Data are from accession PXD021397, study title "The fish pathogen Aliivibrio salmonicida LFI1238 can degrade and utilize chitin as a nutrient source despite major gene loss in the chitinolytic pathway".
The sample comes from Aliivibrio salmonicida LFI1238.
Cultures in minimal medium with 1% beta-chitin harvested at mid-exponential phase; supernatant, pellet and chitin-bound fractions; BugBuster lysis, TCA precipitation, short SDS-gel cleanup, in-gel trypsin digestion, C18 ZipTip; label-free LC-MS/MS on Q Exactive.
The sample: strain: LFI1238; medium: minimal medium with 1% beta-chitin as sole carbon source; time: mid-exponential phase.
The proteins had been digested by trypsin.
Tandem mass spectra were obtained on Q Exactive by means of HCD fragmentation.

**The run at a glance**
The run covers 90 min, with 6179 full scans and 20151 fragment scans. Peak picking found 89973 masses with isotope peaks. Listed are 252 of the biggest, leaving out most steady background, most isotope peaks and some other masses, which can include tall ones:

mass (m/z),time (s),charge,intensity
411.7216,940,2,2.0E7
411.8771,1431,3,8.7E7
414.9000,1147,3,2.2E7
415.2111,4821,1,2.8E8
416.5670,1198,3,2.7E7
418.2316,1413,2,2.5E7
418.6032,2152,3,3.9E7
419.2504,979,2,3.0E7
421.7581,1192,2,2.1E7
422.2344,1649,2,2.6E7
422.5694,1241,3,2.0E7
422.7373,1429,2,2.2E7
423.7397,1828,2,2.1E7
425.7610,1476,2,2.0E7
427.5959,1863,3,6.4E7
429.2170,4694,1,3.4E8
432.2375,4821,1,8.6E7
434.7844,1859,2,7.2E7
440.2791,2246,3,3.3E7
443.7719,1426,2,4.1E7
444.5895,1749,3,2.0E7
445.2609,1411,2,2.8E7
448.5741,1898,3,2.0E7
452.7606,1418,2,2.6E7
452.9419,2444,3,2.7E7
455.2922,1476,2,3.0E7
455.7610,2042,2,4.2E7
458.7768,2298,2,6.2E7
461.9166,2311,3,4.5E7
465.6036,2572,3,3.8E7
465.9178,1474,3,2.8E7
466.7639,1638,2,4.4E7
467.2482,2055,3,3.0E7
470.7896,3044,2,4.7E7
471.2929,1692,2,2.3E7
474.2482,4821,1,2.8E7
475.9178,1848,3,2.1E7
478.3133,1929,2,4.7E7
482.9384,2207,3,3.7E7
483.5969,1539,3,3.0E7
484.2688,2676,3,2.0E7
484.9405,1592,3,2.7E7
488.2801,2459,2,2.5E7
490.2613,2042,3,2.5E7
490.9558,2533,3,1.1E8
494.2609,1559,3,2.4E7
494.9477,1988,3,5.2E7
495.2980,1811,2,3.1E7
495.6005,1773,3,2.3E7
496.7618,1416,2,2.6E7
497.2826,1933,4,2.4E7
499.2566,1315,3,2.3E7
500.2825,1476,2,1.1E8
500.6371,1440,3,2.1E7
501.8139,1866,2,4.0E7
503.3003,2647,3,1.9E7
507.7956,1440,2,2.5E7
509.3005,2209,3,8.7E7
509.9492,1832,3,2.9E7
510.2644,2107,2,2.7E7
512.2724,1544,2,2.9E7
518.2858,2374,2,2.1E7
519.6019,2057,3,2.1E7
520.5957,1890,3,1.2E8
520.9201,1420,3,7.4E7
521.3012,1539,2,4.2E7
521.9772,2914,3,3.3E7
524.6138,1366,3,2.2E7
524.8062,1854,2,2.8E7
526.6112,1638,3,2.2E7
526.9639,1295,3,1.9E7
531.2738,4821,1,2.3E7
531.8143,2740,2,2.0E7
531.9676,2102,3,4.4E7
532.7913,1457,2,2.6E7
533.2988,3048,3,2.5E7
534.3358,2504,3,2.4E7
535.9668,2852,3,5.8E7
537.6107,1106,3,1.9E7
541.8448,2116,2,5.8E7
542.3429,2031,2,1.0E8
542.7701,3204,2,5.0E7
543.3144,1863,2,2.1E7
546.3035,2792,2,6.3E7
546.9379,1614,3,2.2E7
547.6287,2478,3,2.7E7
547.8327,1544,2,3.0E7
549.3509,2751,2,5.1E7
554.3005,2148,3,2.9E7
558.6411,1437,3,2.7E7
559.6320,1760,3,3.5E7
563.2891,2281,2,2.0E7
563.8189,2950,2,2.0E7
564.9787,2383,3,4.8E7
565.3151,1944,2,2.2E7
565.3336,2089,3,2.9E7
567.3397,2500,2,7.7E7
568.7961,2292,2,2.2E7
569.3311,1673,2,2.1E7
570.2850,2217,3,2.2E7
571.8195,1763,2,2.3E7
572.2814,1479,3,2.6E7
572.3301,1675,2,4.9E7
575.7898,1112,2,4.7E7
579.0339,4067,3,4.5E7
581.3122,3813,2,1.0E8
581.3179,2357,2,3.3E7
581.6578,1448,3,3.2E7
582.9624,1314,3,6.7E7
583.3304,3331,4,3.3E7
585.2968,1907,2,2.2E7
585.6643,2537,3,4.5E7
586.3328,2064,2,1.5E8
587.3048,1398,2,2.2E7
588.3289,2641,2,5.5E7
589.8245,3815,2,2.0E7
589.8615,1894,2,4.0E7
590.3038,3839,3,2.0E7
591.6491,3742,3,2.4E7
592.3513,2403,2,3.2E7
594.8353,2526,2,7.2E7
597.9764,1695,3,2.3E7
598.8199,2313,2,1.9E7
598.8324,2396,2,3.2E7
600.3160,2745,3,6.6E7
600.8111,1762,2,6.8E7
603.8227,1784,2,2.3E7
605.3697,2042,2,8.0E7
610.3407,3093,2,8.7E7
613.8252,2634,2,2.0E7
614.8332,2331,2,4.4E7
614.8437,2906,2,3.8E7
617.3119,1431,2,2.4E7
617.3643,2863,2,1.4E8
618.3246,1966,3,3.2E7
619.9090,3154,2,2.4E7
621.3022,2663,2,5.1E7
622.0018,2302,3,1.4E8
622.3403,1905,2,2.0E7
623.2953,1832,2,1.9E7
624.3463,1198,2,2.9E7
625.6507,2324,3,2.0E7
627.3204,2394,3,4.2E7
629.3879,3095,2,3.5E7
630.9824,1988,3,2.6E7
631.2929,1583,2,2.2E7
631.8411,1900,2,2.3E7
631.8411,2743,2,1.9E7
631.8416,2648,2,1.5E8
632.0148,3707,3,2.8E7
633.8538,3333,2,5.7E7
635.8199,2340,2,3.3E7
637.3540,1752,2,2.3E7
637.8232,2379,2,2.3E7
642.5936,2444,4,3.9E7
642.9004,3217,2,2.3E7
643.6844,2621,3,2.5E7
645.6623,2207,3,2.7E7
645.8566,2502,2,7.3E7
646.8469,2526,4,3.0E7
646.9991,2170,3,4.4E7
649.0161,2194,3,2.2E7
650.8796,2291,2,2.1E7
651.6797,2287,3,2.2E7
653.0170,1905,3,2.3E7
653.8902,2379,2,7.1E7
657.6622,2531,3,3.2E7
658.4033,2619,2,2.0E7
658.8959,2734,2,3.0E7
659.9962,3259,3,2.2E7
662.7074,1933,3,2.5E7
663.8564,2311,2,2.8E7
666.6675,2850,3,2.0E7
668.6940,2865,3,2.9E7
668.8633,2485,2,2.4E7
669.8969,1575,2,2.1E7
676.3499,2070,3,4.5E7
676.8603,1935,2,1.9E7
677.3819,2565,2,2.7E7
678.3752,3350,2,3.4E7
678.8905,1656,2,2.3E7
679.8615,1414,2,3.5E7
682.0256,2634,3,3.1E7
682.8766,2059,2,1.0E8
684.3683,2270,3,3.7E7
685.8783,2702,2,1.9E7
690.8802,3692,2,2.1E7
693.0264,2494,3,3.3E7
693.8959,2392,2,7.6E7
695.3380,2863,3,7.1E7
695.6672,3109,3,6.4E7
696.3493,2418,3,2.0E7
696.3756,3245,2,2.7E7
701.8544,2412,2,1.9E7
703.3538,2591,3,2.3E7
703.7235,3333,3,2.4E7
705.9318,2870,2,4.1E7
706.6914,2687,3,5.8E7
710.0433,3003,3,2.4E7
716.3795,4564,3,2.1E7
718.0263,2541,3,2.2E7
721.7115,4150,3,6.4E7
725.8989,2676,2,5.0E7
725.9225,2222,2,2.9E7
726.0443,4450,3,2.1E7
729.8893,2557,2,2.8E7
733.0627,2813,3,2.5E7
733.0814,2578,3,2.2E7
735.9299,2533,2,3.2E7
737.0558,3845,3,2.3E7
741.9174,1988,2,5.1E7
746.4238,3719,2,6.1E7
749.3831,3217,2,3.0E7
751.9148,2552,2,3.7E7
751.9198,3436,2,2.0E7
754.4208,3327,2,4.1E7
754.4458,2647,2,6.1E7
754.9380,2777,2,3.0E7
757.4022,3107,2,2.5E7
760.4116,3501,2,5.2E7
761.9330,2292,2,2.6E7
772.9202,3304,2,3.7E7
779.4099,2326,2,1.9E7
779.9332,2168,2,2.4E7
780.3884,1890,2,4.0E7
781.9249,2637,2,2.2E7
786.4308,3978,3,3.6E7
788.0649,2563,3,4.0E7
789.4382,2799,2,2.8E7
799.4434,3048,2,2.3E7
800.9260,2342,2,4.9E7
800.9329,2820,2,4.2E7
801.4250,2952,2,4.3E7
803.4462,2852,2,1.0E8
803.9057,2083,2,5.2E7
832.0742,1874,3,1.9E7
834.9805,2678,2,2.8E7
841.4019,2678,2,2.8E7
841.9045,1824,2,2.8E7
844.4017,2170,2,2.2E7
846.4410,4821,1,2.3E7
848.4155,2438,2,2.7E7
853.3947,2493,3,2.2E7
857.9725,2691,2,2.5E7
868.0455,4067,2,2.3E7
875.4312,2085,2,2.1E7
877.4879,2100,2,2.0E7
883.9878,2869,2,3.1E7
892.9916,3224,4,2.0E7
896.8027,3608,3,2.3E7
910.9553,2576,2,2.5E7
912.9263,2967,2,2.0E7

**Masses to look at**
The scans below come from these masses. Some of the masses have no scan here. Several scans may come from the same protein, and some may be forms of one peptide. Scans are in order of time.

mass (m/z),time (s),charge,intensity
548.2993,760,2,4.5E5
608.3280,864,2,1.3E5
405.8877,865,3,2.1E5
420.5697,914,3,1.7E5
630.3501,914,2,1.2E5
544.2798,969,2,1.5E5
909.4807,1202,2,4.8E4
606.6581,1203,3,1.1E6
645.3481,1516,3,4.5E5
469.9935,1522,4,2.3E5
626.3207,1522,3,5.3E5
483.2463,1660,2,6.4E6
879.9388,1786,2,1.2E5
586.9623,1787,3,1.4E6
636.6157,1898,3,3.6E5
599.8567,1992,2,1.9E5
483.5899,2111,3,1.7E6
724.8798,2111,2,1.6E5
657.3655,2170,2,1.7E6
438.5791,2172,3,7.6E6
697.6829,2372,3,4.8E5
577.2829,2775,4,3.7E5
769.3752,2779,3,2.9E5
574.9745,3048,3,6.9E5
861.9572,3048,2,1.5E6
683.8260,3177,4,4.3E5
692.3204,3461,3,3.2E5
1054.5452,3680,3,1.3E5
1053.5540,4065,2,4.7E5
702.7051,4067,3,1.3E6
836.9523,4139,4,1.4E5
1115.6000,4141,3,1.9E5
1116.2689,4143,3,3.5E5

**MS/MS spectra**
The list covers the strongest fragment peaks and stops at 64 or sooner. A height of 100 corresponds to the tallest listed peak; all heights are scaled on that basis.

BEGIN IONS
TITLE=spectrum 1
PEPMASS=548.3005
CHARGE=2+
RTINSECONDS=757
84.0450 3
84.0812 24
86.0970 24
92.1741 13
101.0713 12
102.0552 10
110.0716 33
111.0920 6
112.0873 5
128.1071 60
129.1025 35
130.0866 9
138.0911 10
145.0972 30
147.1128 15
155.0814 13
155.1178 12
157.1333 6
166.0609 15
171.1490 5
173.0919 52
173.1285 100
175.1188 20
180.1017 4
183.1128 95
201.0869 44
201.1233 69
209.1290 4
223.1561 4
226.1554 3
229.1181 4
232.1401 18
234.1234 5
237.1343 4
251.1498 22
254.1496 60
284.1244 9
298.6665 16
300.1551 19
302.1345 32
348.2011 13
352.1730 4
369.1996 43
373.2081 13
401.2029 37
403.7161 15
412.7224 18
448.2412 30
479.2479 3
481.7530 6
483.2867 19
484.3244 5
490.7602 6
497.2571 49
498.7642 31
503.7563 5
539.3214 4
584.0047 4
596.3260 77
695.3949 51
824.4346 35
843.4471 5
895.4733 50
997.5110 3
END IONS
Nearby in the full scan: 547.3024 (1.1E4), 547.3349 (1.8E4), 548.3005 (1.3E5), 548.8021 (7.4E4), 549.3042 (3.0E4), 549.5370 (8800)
Assignments:
175.1188: y1 +R
232.1401: y2 +G
369.1996: y3 +H
497.2571: y4 +Q
596.3260: y5 +V
298.6665: y5²⁺
695.3949: y6 +V
348.2011: y6²⁺
824.4346: y7 +E
412.7224: y7²⁺
895.4733: y8 +A
448.2412: y8²⁺
498.7642: y9²⁺ +T
201.1233: b2 +VT
401.2029: b4 +AE
352.1730: y3-NH3
479.2479: y4-H2O
403.7161: y7-H2O²⁺
183.1128: b2-H2O
254.1496: b3-H2O
173.1285: a2
373.2081: a4
145.0972: internal TA-CO
155.0814: internal TA-H2O
173.0919: internal TA
201.0869: internal AE
229.1181: internal EV
284.1244: internal TAE-H2O
300.1551: internal AEV
302.1345: internal TAE
84.0450: imm E-H2O
101.0713: imm Q
102.0552: imm E
110.0716: imm H
112.0873: imm R-NH3
Sequence: VTAEVVQHGR
Confidence: 0.99
Lower-ranked matches: none close
Protein: Large ribosomal subunit protein bL21 (rplU, B6EL41)

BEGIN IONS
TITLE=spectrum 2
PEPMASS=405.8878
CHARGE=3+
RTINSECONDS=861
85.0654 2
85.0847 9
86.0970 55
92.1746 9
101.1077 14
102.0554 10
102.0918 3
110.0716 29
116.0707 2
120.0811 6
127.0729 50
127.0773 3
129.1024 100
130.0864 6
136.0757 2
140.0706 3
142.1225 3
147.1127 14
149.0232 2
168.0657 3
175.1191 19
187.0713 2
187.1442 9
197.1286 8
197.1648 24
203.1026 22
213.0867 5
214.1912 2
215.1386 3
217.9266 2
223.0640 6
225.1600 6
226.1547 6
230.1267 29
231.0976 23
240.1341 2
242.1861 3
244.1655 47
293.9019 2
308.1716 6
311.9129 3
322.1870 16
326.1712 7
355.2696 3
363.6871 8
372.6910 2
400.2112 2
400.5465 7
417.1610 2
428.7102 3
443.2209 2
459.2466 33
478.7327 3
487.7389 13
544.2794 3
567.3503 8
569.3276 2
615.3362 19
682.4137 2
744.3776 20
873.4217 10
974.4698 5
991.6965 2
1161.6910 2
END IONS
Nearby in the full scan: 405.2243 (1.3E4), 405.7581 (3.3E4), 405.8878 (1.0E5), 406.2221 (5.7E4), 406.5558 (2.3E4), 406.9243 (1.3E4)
Assignments:
175.1191: y1 +R
322.1870: y2 +F
459.2466: y3 +H
230.1267: y3²⁺
615.3362: y5 +GV
308.1716: y5²⁺
744.3776: y6 +E
372.6910: y6²⁺
873.4217: y7 +E
974.4698: y8 +T
487.7389: y8²⁺
544.2794: y9²⁺ +I
242.1861: b2 +KI
363.6871: y6-H2O²⁺
478.7327: y8-H2O²⁺
225.1600: b2-NH3
101.1077: a1
214.1912: a2
400.2112: precursor-NH3³⁺
187.0713: internal EG
187.1442: internal IT-CO
197.1286: internal IT-H2O
203.1026: internal TE-CO
213.0867: internal TE-H2O
215.1386: internal IT
231.0976: internal TE
417.1610: internal TEEG
86.0970: imm L/I
102.0554: imm E
110.0716: imm H
120.0811: imm F
Sequence: KITEEGVHFR
Confidence: 0.99
Lower-ranked matches: none close
Protein: Queuine tRNA-ribosyltransferase (tgt, B6EK65)
Another precursor seems to contribute: KILPDPK [z=2] - y1 147.1127, y2 244.1655, b3 355.2696, b5 567.3503, y5 569.3276, y6 682.4137

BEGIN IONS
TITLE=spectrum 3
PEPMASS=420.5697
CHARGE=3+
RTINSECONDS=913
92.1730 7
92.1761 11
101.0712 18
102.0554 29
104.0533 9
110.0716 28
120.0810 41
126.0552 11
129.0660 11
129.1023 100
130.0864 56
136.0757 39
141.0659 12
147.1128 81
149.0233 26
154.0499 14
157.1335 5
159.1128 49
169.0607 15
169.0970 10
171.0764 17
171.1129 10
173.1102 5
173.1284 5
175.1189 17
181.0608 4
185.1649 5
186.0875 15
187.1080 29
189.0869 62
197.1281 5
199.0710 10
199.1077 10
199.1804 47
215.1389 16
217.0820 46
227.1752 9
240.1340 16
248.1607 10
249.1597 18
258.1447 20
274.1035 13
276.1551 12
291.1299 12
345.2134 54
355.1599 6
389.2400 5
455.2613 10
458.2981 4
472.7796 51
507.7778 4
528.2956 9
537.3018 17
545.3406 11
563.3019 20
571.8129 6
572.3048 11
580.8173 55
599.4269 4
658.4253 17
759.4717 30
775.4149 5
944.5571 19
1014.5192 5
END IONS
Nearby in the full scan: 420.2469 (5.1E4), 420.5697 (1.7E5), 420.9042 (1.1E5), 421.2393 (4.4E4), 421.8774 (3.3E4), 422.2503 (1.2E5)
Assignments:
147.1128: y1 +K
276.1551: y2 +E
389.2400: y3 +L
545.3406: y4 +R
658.4253: y5 +L
759.4717: y6 +T
944.5571: y8 +GQ
472.7796: y8²⁺
537.3018: y9²⁺ +E
580.8173: y10²⁺ +S
187.1080: b2 +VS
129.1023: y1-H2O
130.0864: y1-NH3
258.1447: y2-H2O
528.2956: y9-H2O²⁺
571.8129: y10-H2O²⁺
572.3048: y10-NH3²⁺
169.0970: b2-H2O
355.1599: b4-H2O
159.1128: a2
274.1035: internal SEG
101.0712: imm Q
102.0554: imm E
Sequence: VSEGQTLRLEK
Confidence: 0.99
Lower-ranked matches: none close
Protein: Large ribosomal subunit protein bL21 (rplU, B6EL41)

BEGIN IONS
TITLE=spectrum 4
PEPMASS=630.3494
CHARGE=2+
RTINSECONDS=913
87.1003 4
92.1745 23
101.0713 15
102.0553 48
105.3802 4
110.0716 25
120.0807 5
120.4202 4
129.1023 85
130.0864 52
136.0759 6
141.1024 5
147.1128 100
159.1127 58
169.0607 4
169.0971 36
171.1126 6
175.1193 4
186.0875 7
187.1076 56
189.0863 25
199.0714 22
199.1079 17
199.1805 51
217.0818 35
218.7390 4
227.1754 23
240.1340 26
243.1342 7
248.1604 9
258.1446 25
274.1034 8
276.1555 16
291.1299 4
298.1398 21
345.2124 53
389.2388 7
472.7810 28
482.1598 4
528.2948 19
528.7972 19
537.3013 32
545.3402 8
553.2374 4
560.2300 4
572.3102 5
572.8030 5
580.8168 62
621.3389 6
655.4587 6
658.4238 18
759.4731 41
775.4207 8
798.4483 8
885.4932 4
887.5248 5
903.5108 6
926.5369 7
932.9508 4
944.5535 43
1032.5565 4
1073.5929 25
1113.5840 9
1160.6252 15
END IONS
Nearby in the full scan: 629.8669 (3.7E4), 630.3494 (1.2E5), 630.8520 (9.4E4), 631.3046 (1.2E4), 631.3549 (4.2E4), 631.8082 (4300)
Same neutral mass as scan 3, in a different charge state and at about the same time. Recurring here: scan 3's y3, y4, y5, y6, y8, y8²⁺, y9²⁺ and y10²⁺.
Assignments:
147.1128: y1 +K
276.1555: y2 +E
389.2388: y3 +L
545.3402: y4 +R
658.4238: y5 +L
759.4731: y6 +T
887.5248: y7 +Q
944.5535: y8 +G
472.7810: y8²⁺
1073.5929: y9 +E
537.3013: y9²⁺
1160.6252: y10 +S
580.8168: y10²⁺
187.1076: b2 +VS
1113.5840: b10
129.1023: y1-H2O
130.0864: y1-NH3
258.1446: y2-H2O
926.5369: y8-H2O
528.2948: y9-H2O²⁺
169.0971: b2-H2O
298.1398: b3-H2O
159.1127: a2
186.0875: internal GQ
189.0863: internal SE-CO
199.0714: internal SE-H2O
217.0818: internal SE
243.1342: internal LE
274.1034: internal SEG
101.0713: imm Q
102.0553: imm E
528.7972: y9-H2O²⁺+i
Sequence: VSEGQTLRLEK
Confidence: 0.99
Lower-ranked matches: none close
Protein: Large ribosomal subunit protein bL21 (rplU, B6EL41)

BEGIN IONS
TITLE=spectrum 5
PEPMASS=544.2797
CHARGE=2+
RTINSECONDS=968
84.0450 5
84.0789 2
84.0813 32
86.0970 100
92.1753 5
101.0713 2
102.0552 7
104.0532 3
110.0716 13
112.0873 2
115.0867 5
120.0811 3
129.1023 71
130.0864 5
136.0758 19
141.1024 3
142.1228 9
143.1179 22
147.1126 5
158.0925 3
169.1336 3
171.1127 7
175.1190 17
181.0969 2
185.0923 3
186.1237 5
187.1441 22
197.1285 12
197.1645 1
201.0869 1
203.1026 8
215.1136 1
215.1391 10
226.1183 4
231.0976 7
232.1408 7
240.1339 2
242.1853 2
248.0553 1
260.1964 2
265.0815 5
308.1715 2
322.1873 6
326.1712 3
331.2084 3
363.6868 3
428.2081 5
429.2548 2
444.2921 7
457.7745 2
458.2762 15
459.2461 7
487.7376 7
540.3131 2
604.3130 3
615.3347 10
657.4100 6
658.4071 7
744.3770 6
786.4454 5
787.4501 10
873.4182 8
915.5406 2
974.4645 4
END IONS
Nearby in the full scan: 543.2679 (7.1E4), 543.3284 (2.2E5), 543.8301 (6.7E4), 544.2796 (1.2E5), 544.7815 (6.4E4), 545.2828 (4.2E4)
Against scan 2, the neutral mass is about 128.10 Da lighter. Recurring here: that scan's y2, y3, y5, y5²⁺, y6, y7, y8 and y8²⁺.
Assignments:
175.1190: y1 +R
322.1873: y2 +F
459.2461: y3 +H
615.3347: y5 +GV
308.1715: y5²⁺
744.3770: y6 +E
873.4182: y7 +E
974.4645: y8 +T
487.7376: y8²⁺
215.1391: b2 +IT
158.0925: y1-NH3
363.6868: y6-H2O²⁺
428.2081: y7-H2O²⁺
197.1285: b2-H2O
326.1712: b3-H2O
187.1441: a2
203.1026: internal TE-CO
231.0976: internal TE
84.0450: imm E-H2O
86.0970: imm L/I
102.0552: imm E
110.0716: imm H
112.0873: imm R-NH3
120.0811: imm F
Sequence: ITEEGVHFR
Confidence: 0.99
Lower-ranked matches: none close
Protein: Queuine tRNA-ribosyltransferase (tgt, B6EK65)

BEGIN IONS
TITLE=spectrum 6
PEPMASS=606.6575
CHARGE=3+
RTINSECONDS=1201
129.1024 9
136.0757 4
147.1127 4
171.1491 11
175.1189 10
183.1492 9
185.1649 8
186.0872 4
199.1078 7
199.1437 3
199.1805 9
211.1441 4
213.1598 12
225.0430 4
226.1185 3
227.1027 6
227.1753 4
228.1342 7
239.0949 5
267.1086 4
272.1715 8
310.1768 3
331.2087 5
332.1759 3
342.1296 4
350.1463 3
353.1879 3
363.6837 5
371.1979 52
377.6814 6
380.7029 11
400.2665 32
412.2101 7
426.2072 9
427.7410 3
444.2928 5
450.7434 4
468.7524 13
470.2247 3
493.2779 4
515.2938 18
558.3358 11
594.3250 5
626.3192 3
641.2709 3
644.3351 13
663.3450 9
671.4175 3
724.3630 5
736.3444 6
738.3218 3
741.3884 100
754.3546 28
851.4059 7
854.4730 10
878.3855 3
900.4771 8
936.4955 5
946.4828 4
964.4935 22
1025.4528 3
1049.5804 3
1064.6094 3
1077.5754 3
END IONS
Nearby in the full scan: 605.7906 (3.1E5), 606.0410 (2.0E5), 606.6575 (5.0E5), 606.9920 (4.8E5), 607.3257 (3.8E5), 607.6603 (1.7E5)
Assignments:
175.1189: y1 +R
272.1715: y2 +P
400.2665: y3 +K
515.2938: y4 +D
644.3351: y5 +E
741.3884: y6 +P
371.1979: y6²⁺
854.4730: y7 +L
427.7410: y7²⁺
1064.6094: y9 +PL
663.3450: y11²⁺ +TC(+57.02)
227.1753: b2 +IL
493.2779: b4 +EH
594.3250: b5 +T
754.3546: b6 +C(+57.02)
377.6814: b6²⁺
851.4059: b7 +P
426.2072: b7²⁺
964.4935: b8 +L
1077.5754: b9 +L
626.3192: y5-H2O
724.3630: y6-NH3
736.3444: b6-H2O
946.4828: b8-H2O
199.1805: a2
936.4955: a8
1049.5804: a9
183.1492: internal PL-CO
199.1078: internal PE-CO
211.1441: internal PL
227.1027: internal PE
267.1086: internal EH
342.1296: internal PED
470.2247: internal PEDK
Sequence: ILEHTC(+57.02)PLLPEDKPR
Confidence: 0.99
Lower-ranked matches: none close
Protein: Queuine tRNA-ribosyltransferase (tgt, B6EK65)
Another precursor seems to contribute: VVDDNHNYKNDTGM(+15.99)ELNLGVR [z=4] - b2 199.1437, y3 331.2087, y4 444.2928, y5 558.3358, y6 671.4175

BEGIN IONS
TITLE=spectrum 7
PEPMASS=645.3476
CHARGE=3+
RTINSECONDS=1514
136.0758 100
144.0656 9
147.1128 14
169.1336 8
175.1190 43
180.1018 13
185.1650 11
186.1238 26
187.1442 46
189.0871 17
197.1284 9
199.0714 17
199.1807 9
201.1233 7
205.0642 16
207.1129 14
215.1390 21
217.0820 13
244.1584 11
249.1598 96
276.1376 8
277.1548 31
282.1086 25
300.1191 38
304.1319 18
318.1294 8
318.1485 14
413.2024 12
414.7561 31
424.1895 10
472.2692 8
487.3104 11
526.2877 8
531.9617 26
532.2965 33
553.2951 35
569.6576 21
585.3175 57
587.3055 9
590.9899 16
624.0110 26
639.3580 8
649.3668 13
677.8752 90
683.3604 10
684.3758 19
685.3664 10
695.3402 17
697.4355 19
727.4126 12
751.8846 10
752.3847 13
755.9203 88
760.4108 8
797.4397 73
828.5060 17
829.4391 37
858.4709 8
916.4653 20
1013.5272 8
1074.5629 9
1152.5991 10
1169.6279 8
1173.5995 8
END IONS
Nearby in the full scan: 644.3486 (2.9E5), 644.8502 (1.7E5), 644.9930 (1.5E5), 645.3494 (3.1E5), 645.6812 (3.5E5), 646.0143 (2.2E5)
Assignments:
175.1190: y1 +R
487.3104: y4 +GVR
244.1584: y4²⁺
828.5060: y7 +LVE
414.7561: y7²⁺
472.2692: y8²⁺ +D
1169.6279: y10 +PE
585.3175: y10²⁺
649.3668: y11²⁺ +K
677.8752: y12²⁺ +G
727.4126: y13²⁺ +V
755.9203: y14²⁺ +G
829.4391: y15²⁺ +M(+15.99)
553.2951: y15³⁺
590.9899: y16³⁺ +L
277.1548: b2 +YL
424.1895: b3 +M(+15.99)
1152.5991: y10-NH3
797.4397: y15-CH4SO²⁺
249.1598: a2
624.0110: precursor-CH4SO³⁺
186.1238: internal GK
205.0642: internal M(+15.99)G
304.1319: internal M(+15.99)GV
318.1485: internal LM(+15.99)G
136.0758: imm Y
Sequence: YLM(+15.99)GVGKPEDLVEGVRR
Confidence: 0.99
Lower-ranked matches: none close
Protein: Queuine tRNA-ribosyltransferase (tgt, B6EK65)

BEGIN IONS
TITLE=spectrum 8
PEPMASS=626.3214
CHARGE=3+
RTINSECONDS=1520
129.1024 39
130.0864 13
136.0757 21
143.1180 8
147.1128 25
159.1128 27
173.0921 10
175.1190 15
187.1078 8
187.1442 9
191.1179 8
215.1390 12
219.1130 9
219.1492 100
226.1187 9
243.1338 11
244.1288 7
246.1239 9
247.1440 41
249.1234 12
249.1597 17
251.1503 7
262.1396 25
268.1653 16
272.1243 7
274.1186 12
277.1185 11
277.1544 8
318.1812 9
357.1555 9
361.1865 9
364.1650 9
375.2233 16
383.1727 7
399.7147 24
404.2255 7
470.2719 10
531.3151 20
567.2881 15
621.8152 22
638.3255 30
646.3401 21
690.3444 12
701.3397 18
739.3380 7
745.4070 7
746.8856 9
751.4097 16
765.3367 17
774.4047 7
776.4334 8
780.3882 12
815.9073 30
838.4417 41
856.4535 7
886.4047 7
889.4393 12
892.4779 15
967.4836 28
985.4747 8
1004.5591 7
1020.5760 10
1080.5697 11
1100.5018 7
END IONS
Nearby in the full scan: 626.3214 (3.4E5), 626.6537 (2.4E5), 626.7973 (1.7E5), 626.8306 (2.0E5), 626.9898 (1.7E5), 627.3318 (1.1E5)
Assignments:
147.1128: y1 +K
262.1396: y2 +D
375.2233: y3 +L
531.3151: y5 +GV
646.3401: y6 +N(+0.98)
745.4070: y7 +V
892.4779: y8 +F
1020.5760: y9 +K
780.3882: y14²⁺
815.9073: y15²⁺ +A
889.4393: y16²⁺ +F
247.1440: b2 +VF
318.1812: b3 +A
985.4747: b9
129.1024: y1-H2O
130.0864: y1-NH3
244.1288: y2-H2O
219.1492: a2
272.1243: internal AAE
Sequence: VFAAEDSHKFVN(+0.98)GVLDK
Confidence: 0.99
Lower-ranked matches: none close
Protein: Transcription antitermination protein NusB (nusB, B6EIA0)

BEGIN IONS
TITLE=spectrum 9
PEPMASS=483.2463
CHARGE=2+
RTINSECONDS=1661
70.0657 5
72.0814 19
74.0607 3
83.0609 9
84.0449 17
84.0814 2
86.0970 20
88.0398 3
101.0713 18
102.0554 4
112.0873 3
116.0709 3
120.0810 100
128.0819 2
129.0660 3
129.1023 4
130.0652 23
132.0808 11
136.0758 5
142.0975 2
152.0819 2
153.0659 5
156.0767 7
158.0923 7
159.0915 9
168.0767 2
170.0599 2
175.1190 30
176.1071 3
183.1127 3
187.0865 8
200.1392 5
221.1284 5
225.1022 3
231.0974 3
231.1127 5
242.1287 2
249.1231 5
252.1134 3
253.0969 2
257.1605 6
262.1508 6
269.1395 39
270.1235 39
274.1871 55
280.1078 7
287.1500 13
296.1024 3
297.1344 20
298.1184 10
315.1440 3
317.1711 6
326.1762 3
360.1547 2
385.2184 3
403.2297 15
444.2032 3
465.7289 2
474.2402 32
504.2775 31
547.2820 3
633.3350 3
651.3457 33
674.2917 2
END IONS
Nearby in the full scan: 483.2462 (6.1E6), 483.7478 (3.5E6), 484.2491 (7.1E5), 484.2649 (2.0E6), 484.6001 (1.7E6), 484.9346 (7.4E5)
Assignments:
175.1190: y1 +R
274.1871: y2 +V
403.2297: y3 +E
504.2775: y4 +T
651.3457: y5 +F
326.1762: y5²⁺
315.1440: b2 +QW
158.0923: y1-NH3
257.1605: y2-NH3
385.2184: y3-H2O
633.3350: y5-H2O
317.1711: y5-H2O²⁺
297.1344: b2-H2O
298.1184: b2-NH3
444.2032: b3-H2O
674.2917: b5-H2O
101.0713: a1
287.1500: a2
474.2402: precursor-H2O²⁺
221.1284: internal FT-CO
231.0974: internal TE
231.1127: internal FT-H2O
249.1231: internal FT
72.0814: imm V
74.0607: imm T
84.0449: imm E-H2O
102.0554: imm E
112.0873: imm R-NH3
120.0810: imm F
159.0915: imm W
Sequence: QWFTEVR
Confidence: 0.99
Lower-ranked matches: none close
Protein: Large ribosomal subunit protein bL21 (rplU, B6EL41)

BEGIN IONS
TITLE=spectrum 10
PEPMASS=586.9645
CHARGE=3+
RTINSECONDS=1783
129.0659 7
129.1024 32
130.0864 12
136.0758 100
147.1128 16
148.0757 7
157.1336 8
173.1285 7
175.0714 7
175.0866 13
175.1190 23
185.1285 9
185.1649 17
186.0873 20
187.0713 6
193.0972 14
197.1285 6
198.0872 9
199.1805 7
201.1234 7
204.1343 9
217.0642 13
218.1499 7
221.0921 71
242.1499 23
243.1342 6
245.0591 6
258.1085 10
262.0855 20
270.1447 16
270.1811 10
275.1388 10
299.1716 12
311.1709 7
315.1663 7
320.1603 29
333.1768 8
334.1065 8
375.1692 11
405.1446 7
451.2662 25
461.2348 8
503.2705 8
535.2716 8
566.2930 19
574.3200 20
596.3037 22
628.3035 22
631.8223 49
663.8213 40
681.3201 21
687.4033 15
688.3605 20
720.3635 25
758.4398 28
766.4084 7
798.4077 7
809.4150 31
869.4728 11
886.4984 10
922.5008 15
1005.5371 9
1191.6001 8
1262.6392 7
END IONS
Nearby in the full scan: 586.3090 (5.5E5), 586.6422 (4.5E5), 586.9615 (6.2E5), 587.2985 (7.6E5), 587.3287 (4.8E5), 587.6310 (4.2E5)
Assignments:
175.1190: y1 +R
451.2662: y3 +LY
566.2930: y4 +D
681.3201: y5 +D
809.4150: y6 +K
922.5008: y7 +I
535.2716: y8²⁺ +M(+15.99)
628.3035: y10²⁺ +GE
663.8213: y11²⁺ +A
720.3635: y12²⁺ +I
798.4077: y14²⁺ +GV
221.0921: b2 +YG
320.1603: b3 +V
275.1388: y4-NH3²⁺
1005.5371: y8-CH4SO
503.2705: y8-CH4SO²⁺
1191.6001: y10-CH4SO
596.3037: y10-CH4SO²⁺
1262.6392: y11-CH4SO
631.8223: y11-CH4SO²⁺
688.3605: y12-CH4SO²⁺
766.4084: y14-CH4SO²⁺
193.0972: a2
129.0659: internal AG
157.1336: internal IA-CO
185.1285: internal IA
187.0713: internal GE
242.1499: internal IAG
258.1085: internal AGE
270.1811: internal GVI
334.1065: internal GEM(+15.99)
405.1446: internal AGEM(+15.99)
136.0758: imm Y
Sequence: YGVIAGEM(+15.99)IKDDLYR
Confidence: 0.99
Lower-ranked matches: none close
Protein: UTP--glucose-1-phosphate uridylyltransferase (galU, B6EM52)

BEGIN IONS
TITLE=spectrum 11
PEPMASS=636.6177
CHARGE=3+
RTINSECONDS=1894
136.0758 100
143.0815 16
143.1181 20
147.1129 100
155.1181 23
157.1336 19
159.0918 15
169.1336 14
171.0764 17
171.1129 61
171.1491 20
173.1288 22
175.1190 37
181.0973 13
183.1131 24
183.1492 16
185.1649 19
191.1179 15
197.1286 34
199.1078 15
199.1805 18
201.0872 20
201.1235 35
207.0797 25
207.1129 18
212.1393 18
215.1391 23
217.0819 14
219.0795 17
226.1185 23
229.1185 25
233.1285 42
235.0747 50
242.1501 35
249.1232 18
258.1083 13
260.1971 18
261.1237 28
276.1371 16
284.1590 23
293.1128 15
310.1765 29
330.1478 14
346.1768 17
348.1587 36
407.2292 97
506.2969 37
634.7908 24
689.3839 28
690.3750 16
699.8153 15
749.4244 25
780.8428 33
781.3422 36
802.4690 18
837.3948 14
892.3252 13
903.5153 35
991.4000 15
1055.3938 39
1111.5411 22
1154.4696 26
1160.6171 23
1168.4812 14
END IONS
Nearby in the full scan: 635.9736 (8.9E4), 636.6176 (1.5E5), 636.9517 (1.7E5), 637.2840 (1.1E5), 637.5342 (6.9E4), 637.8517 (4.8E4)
Assignments:
147.1129: y1 +K
310.1765: y2 +Y
407.2292: y3 +P
506.2969: y4 +V
634.7908: y10²⁺
780.8428: y12²⁺ +YE
837.3948: y13²⁺ +I
235.0747: b2 +M(+15.99)S
348.1587: b3 +I
171.0764: b2-CH4SO
284.1590: b3-CH4SO
330.1478: b3-H2O
1154.4696: b9-H2O
207.0797: a2
136.0758: imm Y
781.3422: y12²⁺+i
Sequence: M(+15.99)SIYEMMNRDDVPYK
Confidence: 0.99
Lower-ranked matches: none close
Protein: Transcription antitermination protein NusB (nusB, B6EIA0)

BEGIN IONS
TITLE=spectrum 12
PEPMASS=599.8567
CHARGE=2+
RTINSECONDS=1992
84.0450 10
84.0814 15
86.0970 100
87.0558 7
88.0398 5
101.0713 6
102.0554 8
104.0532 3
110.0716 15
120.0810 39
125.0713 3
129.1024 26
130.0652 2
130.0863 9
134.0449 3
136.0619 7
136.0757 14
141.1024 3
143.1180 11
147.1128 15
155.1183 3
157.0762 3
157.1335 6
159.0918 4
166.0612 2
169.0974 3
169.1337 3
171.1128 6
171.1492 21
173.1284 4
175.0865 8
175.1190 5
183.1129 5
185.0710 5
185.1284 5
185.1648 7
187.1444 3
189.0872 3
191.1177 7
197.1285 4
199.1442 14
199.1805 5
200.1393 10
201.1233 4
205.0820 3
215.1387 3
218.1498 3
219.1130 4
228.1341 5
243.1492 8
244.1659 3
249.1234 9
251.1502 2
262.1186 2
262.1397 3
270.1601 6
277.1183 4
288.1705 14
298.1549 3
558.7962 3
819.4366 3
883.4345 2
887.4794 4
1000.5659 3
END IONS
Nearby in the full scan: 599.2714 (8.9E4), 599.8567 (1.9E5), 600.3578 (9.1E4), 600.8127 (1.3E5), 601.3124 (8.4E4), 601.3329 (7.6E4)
Assignments:
147.1128: y1 +K
218.1498: y2 +A
887.4794: y8
1000.5659: y9 +I
199.1442: b2 +VV
129.1024: y1-H2O
130.0863: y1-NH3
200.1393: y2-H2O
201.1233: y2-NH3
171.1492: a2
84.0450: imm E-H2O
84.0814: imm K-NH3
86.0970: imm L/I
87.0558: imm N
102.0554: imm E
Sequence: VVINEAIELAK
Confidence: 0.90
Lower-ranked matches: none close
Protein: Transcription antitermination protein NusB (nusB, B6EIA0)

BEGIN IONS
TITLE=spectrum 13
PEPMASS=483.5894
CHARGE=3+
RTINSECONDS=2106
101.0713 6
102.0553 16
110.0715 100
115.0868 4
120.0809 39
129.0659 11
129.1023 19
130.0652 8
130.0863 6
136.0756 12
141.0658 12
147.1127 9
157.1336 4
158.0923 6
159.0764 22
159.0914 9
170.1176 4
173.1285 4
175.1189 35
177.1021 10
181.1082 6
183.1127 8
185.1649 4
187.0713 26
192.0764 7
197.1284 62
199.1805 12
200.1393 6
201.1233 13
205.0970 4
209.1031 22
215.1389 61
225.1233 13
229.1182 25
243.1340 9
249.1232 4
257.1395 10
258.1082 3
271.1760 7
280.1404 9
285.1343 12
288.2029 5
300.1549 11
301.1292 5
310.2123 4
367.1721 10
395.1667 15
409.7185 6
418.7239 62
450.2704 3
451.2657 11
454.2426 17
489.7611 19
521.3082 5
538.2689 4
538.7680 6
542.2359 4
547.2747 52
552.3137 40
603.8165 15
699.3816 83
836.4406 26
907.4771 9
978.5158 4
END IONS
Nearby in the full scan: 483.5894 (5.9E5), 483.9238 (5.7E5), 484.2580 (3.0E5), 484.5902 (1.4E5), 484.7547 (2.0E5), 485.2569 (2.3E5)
Assignments:
175.1189: y1 +R
288.2029: y2 +I
451.2657: y3 +Y
552.3137: y4 +T
699.3816: y5 +F
836.4406: y6 +H
418.7239: y6²⁺
907.4771: y7 +A
454.2426: y7²⁺
978.5158: y8 +A
489.7611: y8²⁺
547.2747: y9²⁺ +D
603.8165: y10²⁺ +I
243.1340: b2 +EL
158.0923: y1-NH3
271.1760: y2-NH3
409.7185: y6-H2O²⁺
538.2689: y9-H2O²⁺
225.1233: b2-H2O
102.0553: a1
215.1389: a2
159.0764: internal DA-CO
181.1082: internal AH-CO
187.0713: internal DA
201.1233: internal ID-CO
209.1031: internal AH
229.1182: internal ID
249.1232: internal FT
257.1395: internal HF-CO
258.1082: internal DAA
280.1404: internal AAH
285.1343: internal HF
300.1549: internal IDA
395.1667: internal DAAH
110.0715: imm H
120.0809: imm F
136.0756: imm Y
538.7680: y9-H2O²⁺+i
Sequence: ELIDAAHFTYIR
Confidence: 0.99
Lower-ranked matches: none close
Protein: UTP--glucose-1-phosphate uridylyltransferase (galU, B6EM52)

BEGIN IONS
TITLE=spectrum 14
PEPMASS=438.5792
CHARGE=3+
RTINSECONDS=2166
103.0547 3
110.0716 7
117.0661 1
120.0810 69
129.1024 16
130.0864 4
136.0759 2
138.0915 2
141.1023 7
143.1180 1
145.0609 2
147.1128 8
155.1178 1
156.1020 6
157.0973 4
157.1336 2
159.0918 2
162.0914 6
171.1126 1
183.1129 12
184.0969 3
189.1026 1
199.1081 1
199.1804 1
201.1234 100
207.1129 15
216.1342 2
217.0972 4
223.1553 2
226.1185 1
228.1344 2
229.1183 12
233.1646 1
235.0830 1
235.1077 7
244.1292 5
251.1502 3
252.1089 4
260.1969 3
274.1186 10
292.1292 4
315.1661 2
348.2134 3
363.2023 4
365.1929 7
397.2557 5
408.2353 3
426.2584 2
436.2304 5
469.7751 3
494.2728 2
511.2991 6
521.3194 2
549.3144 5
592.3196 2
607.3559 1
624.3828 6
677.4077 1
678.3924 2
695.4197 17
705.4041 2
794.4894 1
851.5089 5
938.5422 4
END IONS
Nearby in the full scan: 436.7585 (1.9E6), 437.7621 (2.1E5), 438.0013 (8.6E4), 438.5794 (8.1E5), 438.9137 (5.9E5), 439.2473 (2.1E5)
Assignments:
147.1128: y1 +K
260.1969: y2 +I
397.2557: y3 +H
511.2991: y4 +N
624.3828: y5 +L
695.4197: y6 +A
348.2134: y6²⁺
794.4894: y7 +V
851.5089: y8 +G
426.2584: y8²⁺
938.5422: y9 +S
469.7751: y9²⁺
229.1183: b2 +DL
129.1024: y1-H2O
130.0864: y1-NH3
494.2728: y4-NH3
607.3559: y5-NH3
678.3924: y6-NH3
201.1234: a2
117.0661: internal SG-CO
143.1180: internal VA-CO
145.0609: internal SG
157.0973: internal GV
171.1126: internal VA
207.1129: internal FS-CO
217.0972: internal FS-H2O
223.1553: internal HI-CO
226.1185: internal SGV-H2O
228.1344: internal LN
235.1077: internal FS
244.1292: internal SGV
251.1502: internal HI
252.1089: internal NH
274.1186: internal FSG-H2O
292.1292: internal FSG
315.1661: internal SGVA
365.1929: internal LNH
436.2304: internal ALNH
110.0716: imm H
120.0810: imm F
Sequence: DLFSGVALNHIK
Confidence: 0.99
Lower-ranked matches: none close
Protein: Transcription antitermination protein NusB (nusB, B6EIA0)

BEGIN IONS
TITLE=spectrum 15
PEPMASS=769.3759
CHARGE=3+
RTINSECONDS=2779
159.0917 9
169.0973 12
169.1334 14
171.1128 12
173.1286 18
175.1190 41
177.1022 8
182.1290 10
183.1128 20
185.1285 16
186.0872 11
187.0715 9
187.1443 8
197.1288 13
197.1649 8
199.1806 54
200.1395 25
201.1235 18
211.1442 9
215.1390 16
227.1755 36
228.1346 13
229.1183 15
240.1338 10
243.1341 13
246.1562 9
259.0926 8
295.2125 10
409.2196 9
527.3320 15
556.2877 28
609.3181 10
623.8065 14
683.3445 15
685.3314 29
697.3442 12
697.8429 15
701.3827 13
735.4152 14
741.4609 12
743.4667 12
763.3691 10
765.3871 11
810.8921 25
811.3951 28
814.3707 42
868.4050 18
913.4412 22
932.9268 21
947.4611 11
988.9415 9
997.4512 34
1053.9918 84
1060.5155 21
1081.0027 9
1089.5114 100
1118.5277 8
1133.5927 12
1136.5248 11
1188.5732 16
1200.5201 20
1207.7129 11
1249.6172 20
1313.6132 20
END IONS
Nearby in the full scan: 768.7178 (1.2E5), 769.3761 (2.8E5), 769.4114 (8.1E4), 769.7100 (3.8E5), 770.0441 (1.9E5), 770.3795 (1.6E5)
Assignments:
175.1190: y1 +R
246.1562: y2 +A
409.2196: y3 +Y
556.2877: y4 +F
685.3314: y5 +E
814.3707: y6 +E
913.4412: y7 +V
1060.5155: y8 +F
1188.5732: y9 +Q
810.8921: y12²⁺ +RFE
868.4050: y13²⁺ +D
932.9268: y14²⁺ +E
997.4512: y15²⁺ +E
1053.9918: y16²⁺ +L
1089.5114: y17²⁺ +A
200.1395: b2 +KA
623.8065: b10²⁺
697.3442: b11²⁺ +F
811.3951: b13²⁺ +VE
988.9415: y15-NH3²⁺
1081.0027: y17-NH3²⁺
182.1290: b2-H2O
183.1128: b2-NH3
295.2125: b3-H2O
763.3691: precursor-H2O³⁺
185.1285: internal AL
201.1235: internal VE-CO
215.1390: internal LE-CO
229.1183: internal VE
243.1341: internal LE
259.0926: internal EE
697.8429: b11²⁺+i
Sequence: KALEEDRFEQFVEEFYAR
Confidence: 0.99
Lower-ranked matches: none close
Protein: Queuine tRNA-ribosyltransferase (tgt, B6EK65)

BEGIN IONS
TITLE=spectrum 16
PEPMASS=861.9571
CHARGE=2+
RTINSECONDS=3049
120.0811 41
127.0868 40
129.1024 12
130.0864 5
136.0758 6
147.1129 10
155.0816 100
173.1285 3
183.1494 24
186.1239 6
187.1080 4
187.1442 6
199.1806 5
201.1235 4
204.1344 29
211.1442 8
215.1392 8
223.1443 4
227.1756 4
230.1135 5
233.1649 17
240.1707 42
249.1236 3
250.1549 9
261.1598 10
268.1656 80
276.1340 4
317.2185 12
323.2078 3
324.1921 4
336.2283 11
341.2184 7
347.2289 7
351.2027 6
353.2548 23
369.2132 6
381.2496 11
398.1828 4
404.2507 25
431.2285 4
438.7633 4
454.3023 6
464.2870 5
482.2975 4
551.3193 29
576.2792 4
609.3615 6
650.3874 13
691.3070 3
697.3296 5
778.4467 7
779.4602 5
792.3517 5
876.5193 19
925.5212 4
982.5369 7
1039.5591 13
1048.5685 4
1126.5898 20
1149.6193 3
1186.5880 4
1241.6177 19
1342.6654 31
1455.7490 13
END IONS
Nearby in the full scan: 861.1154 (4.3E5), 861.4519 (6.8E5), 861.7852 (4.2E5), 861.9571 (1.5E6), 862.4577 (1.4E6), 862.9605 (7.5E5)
Assignments:
147.1129: y1 +K
204.1344: y2 +G
317.2185: y3 +L
404.2507: y4 +S
551.3193: y5 +F
650.3874: y6 +V
778.4467: y7 +Q
925.5212: y8 +F
982.5369: y9 +G
1039.5591: y10 +G
1126.5898: y11 +S
1241.6177: y12 +D
1342.6654: y13 +T
1455.7490: y14 +L
155.0816: b2 +GP
268.1656: b3 +I
381.2496: b4 +L
482.2975: b5 +T
129.1024: y1-H2O
130.0864: y1-NH3
186.1239: y2-H2O
187.1080: y2-NH3
250.1549: b3-H2O
464.2870: b5-H2O
127.0868: a2
240.1707: a3
353.2548: a4
454.3023: a5
173.1285: internal SL-CO
183.1494: internal PI-CO
187.1442: internal LT-CO
199.1806: internal IL-CO
201.1235: internal SL
211.1442: internal PI
215.1392: internal LT
227.1756: internal IL
276.1340: internal FQ
120.0811: imm F
Sequence: GPILTDSGGFQVFSLGK
Confidence: 0.99
Lower-ranked matches: none close
Protein: Queuine tRNA-ribosyltransferase (tgt, B6EK65)
Another precursor seems to contribute: FLTQPYHVAEVFTGDPGIYVSLK [z=3] - b2 261.1598, y3 347.2289, y5 609.3615, y8 876.5193, y10 1048.5685, y11 1149.6193, b10 1186.5880

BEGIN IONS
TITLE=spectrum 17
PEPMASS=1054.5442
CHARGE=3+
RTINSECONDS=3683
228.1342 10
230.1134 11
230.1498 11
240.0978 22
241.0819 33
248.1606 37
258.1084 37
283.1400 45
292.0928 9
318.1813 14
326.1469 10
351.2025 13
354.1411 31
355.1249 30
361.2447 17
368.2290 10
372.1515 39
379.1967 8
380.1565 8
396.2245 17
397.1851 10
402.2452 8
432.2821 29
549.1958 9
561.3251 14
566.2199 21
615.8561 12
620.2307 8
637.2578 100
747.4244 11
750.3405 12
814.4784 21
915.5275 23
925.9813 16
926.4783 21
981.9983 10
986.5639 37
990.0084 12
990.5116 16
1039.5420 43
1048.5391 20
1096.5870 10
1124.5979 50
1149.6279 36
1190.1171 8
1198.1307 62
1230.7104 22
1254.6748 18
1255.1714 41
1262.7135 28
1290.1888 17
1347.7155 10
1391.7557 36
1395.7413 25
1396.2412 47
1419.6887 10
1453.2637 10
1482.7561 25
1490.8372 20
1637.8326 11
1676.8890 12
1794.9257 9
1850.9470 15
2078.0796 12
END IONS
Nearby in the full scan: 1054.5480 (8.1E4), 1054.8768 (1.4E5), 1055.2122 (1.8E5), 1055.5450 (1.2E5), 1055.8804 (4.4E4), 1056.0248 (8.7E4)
Assignments:
248.1606: y2 +TK
361.2447: y3 +L
432.2821: y4 +A
561.3251: y5 +E
747.4244: y7 +SV
1230.7104: y11
615.8561: y11²⁺
1637.8326: y14 +YED
1850.9470: y17 +GGV
925.9813: y17²⁺
990.0084: y18²⁺ +Q
2078.0796: y19 +V
1039.5420: y19²⁺
1124.5979: y21²⁺ +GI
1198.1307: y22²⁺ +F
1254.6748: y23²⁺ +L
1290.1888: y24²⁺ +A
1395.7413: y26²⁺ +PN
258.1084: b2 +QE
372.1515: b3 +N
230.1498: y2-H2O
240.0978: b2-H2O
241.0819: b2-NH3
354.1411: b3-H2O
355.1249: b3-NH3
566.2199: b5-NH3
637.2578: b6-NH3
750.3405: b7-NH3
230.1134: a2
1048.5391: precursor-H2O³⁺
228.1342: internal VQ
283.1400: internal PNA
318.1813: internal LFG
326.1469: internal NPN
396.2245: internal PNAL
397.1851: internal NPNA
926.4783: y17²⁺+i
990.5116: y18²⁺+i
1255.1714: y23²⁺+i
1396.2412: y26²⁺+i
Sequence: QENPNALFGIVQGGVYEDLRDVSVEALTK
Confidence: 0.99
Lower-ranked matches: none close
Protein: Queuine tRNA-ribosyltransferase (tgt, B6EK65)

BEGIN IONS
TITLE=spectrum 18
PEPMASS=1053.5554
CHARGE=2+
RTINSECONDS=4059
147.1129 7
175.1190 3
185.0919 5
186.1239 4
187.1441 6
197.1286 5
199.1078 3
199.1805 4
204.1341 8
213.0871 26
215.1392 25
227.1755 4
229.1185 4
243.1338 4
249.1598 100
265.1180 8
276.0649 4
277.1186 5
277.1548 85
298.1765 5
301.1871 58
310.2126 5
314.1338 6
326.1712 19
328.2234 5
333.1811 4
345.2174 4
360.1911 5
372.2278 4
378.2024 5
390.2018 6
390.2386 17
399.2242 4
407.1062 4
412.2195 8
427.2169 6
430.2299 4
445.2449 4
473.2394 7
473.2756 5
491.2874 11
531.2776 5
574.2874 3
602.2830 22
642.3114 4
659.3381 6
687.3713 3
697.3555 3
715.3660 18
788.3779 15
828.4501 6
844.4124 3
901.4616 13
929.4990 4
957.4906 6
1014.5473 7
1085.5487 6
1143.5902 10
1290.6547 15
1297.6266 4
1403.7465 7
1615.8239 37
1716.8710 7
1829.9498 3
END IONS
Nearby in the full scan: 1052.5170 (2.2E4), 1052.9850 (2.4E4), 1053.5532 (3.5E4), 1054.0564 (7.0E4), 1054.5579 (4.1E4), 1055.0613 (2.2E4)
Assignments:
147.1129: y1 +K
204.1341: y2 +G
301.1871: y3 +P
430.2299: y4 +E
531.2776: y5 +T
659.3381: y6 +Q
788.3779: y7 +E
901.4616: y8 +I
1014.5473: y9 +I
1143.5902: y10 +E
1290.6547: y11 +F
1403.7465: y12 +I
1615.8239: y14 +PD
1716.8710: y15 +T
1829.9498: y16 +L
277.1548: b2 +YI
390.2386: b3 +L
491.2874: b4 +T
186.1239: y2-H2O
412.2195: y4-H2O
642.3114: y6-NH3
372.2278: b3-H2O
473.2756: b4-H2O
249.1598: a2
185.0919: internal PD-CO
187.1441: internal LT-CO
197.1286: internal LT-H2O
199.1078: internal TP
199.1805: internal IL-CO
213.0871: internal PD
215.1392: internal LT
227.1755: internal IL
229.1185: internal DI
243.1338: internal EI
277.1186: internal FE
310.2126: internal ILT-H2O
314.1338: internal TPD
326.1712: internal PDI
328.2234: internal ILT
390.2018: internal IFE
427.2169: internal LTPD
473.2394: internal PDIF
602.2830: internal PDIFE
715.3660: internal PDIFEI
Sequence: YILTPDIFEIIEQTEPGK
Confidence: 0.99
Lower-ranked matches: none close
Protein: UTP--glucose-1-phosphate uridylyltransferase (galU, B6EM52)

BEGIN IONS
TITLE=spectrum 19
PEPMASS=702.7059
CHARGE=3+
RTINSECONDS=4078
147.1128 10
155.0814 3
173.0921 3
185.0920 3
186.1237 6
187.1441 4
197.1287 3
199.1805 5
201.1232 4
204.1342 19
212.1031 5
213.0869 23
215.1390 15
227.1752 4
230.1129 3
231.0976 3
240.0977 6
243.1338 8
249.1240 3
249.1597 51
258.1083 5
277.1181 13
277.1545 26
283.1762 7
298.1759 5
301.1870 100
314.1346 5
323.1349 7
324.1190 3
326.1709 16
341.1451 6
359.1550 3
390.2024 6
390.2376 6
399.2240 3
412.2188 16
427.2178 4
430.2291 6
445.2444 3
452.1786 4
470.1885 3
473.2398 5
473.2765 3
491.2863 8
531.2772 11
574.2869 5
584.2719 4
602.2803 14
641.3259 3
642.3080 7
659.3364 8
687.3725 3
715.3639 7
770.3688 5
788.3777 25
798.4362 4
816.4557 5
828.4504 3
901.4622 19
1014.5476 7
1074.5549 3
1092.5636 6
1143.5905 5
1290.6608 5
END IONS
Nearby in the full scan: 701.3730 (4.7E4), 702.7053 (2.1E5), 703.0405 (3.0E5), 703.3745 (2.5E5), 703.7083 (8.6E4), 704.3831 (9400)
Same neutral mass as scan 18, at another charge and at about the same time. Shared peaks include scan 18's y4, y5, y6, y7, y8, y9, y10 and y11.
Assignments:
147.1128: y1 +K
204.1342: y2 +G
301.1870: y3 +P
430.2291: y4 +E
531.2772: y5 +T
659.3364: y6 +Q
788.3777: y7 +E
901.4622: y8 +I
1014.5476: y9 +I
1143.5905: y10 +E
1290.6608: y11 +F
277.1545: b2 +YI
390.2376: b3 +L
491.2863: b4 +T
816.4557: b7 +PDI
1092.5636: b9 +FE
186.1237: y2-H2O
283.1762: y3-H2O
412.2188: y4-H2O
641.3259: y6-H2O
642.3080: y6-NH3
770.3688: y7-H2O
473.2765: b4-H2O
798.4362: b7-H2O
1074.5549: b9-H2O
249.1597: a2
155.0814: internal PG
185.0920: internal PD-CO
187.1441: internal LT-CO
197.1287: internal LT-H2O
199.1805: internal IL-CO
212.1031: internal QT-H2O
213.0869: internal PD
215.1390: internal LT
227.1752: internal IL
230.1129: internal QT
231.0976: internal TE
240.0977: internal EQ-H2O
243.1338: internal EI
249.1240: internal FE-CO
258.1083: internal EQ
277.1181: internal FE
314.1346: internal TPD
326.1709: internal PDI
341.1451: internal EQT-H2O
359.1550: internal EQT
390.2024: internal IFE
427.2178: internal LTPD
473.2398: internal PDIF
602.2803: internal PDIFE
715.3639: internal PDIFEI
Sequence: YILTPDIFEIIEQTEPGK
Confidence: 0.99
Lower-ranked matches: none close
Protein: UTP--glucose-1-phosphate uridylyltransferase (galU, B6EM52)

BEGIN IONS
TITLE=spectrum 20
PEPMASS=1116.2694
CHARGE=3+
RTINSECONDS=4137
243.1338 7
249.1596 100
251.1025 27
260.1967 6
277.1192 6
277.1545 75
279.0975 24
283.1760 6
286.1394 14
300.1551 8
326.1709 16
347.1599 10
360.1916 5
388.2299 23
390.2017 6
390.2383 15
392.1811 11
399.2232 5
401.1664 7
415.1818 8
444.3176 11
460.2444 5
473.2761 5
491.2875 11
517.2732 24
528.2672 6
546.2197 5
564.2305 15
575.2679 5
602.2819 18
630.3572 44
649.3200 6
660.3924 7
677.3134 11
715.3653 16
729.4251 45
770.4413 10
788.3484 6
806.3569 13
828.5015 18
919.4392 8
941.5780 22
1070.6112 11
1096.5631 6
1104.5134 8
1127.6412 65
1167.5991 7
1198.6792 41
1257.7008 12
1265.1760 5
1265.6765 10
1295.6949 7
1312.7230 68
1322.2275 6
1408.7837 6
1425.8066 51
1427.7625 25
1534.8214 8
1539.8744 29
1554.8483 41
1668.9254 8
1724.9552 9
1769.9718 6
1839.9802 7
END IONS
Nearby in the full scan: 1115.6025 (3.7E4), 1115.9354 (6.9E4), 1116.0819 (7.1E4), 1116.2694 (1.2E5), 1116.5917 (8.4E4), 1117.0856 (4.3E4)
Assignments:
260.1967: y2 +LK
444.3176: y4 +AL
660.3924: y6 +TD
1257.7008: y12
1539.8744: y15 +PGK
770.4413: y15²⁺
1668.9254: y16 +E
1769.9718: y17 +T
1265.1760: y23²⁺
1427.7625: y26²⁺ +PDI
1534.8214: y28²⁺ +LT
277.1545: b2 +YI
390.2383: b3 +L
491.2875: b4 +T
1425.8066: y14-NH3
1312.7230: y24-H2O²⁺
473.2761: b4-H2O
249.1596: a2
243.1338: internal EI
277.1192: internal FE
283.1760: internal PGK
300.1551: internal GEI
326.1709: internal PDI
390.2017: internal IFE
602.2819: internal PDIFE
715.3653: internal PDIFEI
1265.6765: y23²⁺+i
Sequence: YILTPDIFEIIEQTEPGKGGEIQITDALLK selected as M+2
Confidence: 0.90
Lower-ranked matches: none close
Protein: UTP--glucose-1-phosphate uridylyltransferase (galU, B6EM52)

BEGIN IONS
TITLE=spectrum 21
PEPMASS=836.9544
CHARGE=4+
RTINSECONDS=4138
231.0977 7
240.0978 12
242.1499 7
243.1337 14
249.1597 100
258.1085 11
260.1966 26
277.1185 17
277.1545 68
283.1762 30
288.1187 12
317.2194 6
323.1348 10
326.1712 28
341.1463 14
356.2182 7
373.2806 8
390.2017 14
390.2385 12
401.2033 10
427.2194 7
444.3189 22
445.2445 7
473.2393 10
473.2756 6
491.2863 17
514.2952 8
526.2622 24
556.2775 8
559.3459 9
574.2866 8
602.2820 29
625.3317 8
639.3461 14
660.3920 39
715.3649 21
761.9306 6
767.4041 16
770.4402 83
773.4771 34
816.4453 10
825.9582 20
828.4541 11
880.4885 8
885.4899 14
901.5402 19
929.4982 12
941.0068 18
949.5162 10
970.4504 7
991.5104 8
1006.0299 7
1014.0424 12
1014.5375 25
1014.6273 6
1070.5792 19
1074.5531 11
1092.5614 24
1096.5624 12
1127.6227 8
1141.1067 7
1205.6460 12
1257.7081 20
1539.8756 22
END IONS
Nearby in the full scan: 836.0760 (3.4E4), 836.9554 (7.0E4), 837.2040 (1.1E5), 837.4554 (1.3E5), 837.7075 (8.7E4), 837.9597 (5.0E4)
Relative to scan 18, this peptide measures about 1238.69 Da heavier. The peaks in common include that scan's b2, b3 and b4. Shifted by that mass: scan 18's y3 to 1539.8756 (y15 here).
Assignments:
260.1966: y2 +LK
373.2806: y3 +L
444.3189: y4 +A
559.3459: y5 +D
660.3920: y6 +T
773.4771: y7 +I
901.5402: y8 +Q
1014.6273: y9 +I
1257.7081: y12 +GGE
1539.8756: y15 +PGK
770.4402: y15²⁺
885.4899: y17²⁺ +TE
949.5162: y18²⁺ +Q
1014.0424: y19²⁺ +E
1070.5792: y20²⁺ +I
277.1545: b2 +YI
390.2385: b3 +L
491.2863: b4 +T
816.4453: b7 +PDI
1092.5614: b9 +FE
1205.6460: b10 +I
761.9306: y15-NH3²⁺
825.9582: y16-H2O²⁺
941.0068: y18-NH3²⁺
473.2756: b4-H2O
1074.5531: b9-H2O
249.1597: a2
231.0977: internal TE
240.0978: internal EQ-H2O
242.1499: internal IQ
243.1337: internal EI
258.1085: internal EQ
277.1185: internal FE
283.1762: internal PGK
288.1187: internal TDA
326.1712: internal PDI
356.2182: internal EII
390.2017: internal IFE
401.2033: internal ITDA
427.2194: internal LTPD
473.2393: internal PDIF
526.2622: internal PGKGGE
602.2820: internal PDIFE
715.3649: internal PDIFEI
1014.5375: y19²⁺+i
Sequence: YILTPDIFEIIEQTEPGKGGEIQITDALLK
Confidence: 0.99
Lower-ranked matches: none close
Protein: UTP--glucose-1-phosphate uridylyltransferase (galU, B6EM52)

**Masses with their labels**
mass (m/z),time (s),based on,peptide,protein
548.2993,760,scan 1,VTAEVVQHGR,rplU
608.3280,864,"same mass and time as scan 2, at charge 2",KITEEGVHFR,tgt
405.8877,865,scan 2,KITEEGVHFR,tgt
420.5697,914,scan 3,VSEGQTLRLEK,rplU
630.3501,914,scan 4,VSEGQTLRLEK,rplU
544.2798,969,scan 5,ITEEGVHFR,tgt
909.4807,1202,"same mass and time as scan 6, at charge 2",ILEHTC(+57.02)PLLPEDKPR,tgt
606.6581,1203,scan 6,ILEHTC(+57.02)PLLPEDKPR,tgt
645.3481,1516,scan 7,YLM(+15.99)GVGKPEDLVEGVRR,tgt
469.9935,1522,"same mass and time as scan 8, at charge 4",VFAAEDSHKFVN(+0.98)GVLDK,nusB
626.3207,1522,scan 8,VFAAEDSHKFVN(+0.98)GVLDK,nusB
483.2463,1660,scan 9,QWFTEVR,rplU
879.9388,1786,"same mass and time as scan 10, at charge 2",YGVIAGEM(+15.99)IKDDLYR,galU
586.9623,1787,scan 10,YGVIAGEM(+15.99)IKDDLYR,galU
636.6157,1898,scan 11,M(+15.99)SIYEMMNRDDVPYK,nusB
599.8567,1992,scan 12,VVINEAIELAK,nusB
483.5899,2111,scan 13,ELIDAAHFTYIR,galU
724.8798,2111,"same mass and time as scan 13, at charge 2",ELIDAAHFTYIR,galU
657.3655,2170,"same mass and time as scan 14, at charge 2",DLFSGVALNHIK,nusB
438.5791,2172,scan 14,DLFSGVALNHIK,nusB
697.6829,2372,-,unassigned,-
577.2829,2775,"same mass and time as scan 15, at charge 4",KALEEDRFEQFVEEFYAR,tgt
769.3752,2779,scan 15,KALEEDRFEQFVEEFYAR,tgt
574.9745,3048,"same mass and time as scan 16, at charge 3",GPILTDSGGFQVFSLGK,tgt
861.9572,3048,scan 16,GPILTDSGGFQVFSLGK,tgt
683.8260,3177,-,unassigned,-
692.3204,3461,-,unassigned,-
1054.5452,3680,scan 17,QENPNALFGIVQGGVYEDLRDVSVEALTK,tgt
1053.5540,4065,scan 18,YILTPDIFEIIEQTEPGK,galU
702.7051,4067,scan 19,YILTPDIFEIIEQTEPGK,galU
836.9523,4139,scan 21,YILTPDIFEIIEQTEPGKGGEIQITDALLK,galU
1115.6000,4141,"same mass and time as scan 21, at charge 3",YILTPDIFEIIEQTEPGKGGEIQITDALLK,galU
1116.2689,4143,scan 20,YILTPDIFEIIEQTEPGKGGEIQITDALLK selected as M+2,galU

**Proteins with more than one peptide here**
- Scans 1, 3, 4 and 9: 3 peptides of Large ribosomal subunit protein bL21 (rplU, B6EL41). These scans cover residues 14-24, 59-68 and 91-97 of its 103 residues.
- Scans 2, 5, 6, 7, 15, 16 and 17: 7 peptides of Queuine tRNA-ribosyltransferase (tgt, B6EK65). These scans cover residues 84-100, 103-112, 176-204, 227-258 and 347-364 of its 375 residues.
- Scans 8, 11, 12 and 14: 4 peptides of Transcription antitermination protein NusB (nusB, B6EIA0). These scans cover residues 68-79 and 105-147 of its 155 residues.
- Scans 10, 13, 18, 19, 20 and 21: 4 peptides of UTP--glucose-1-phosphate uridylyltransferase (galU, B6EM52). These scans cover residues 90-101, 169-183 and 206-235 of its 289 residues.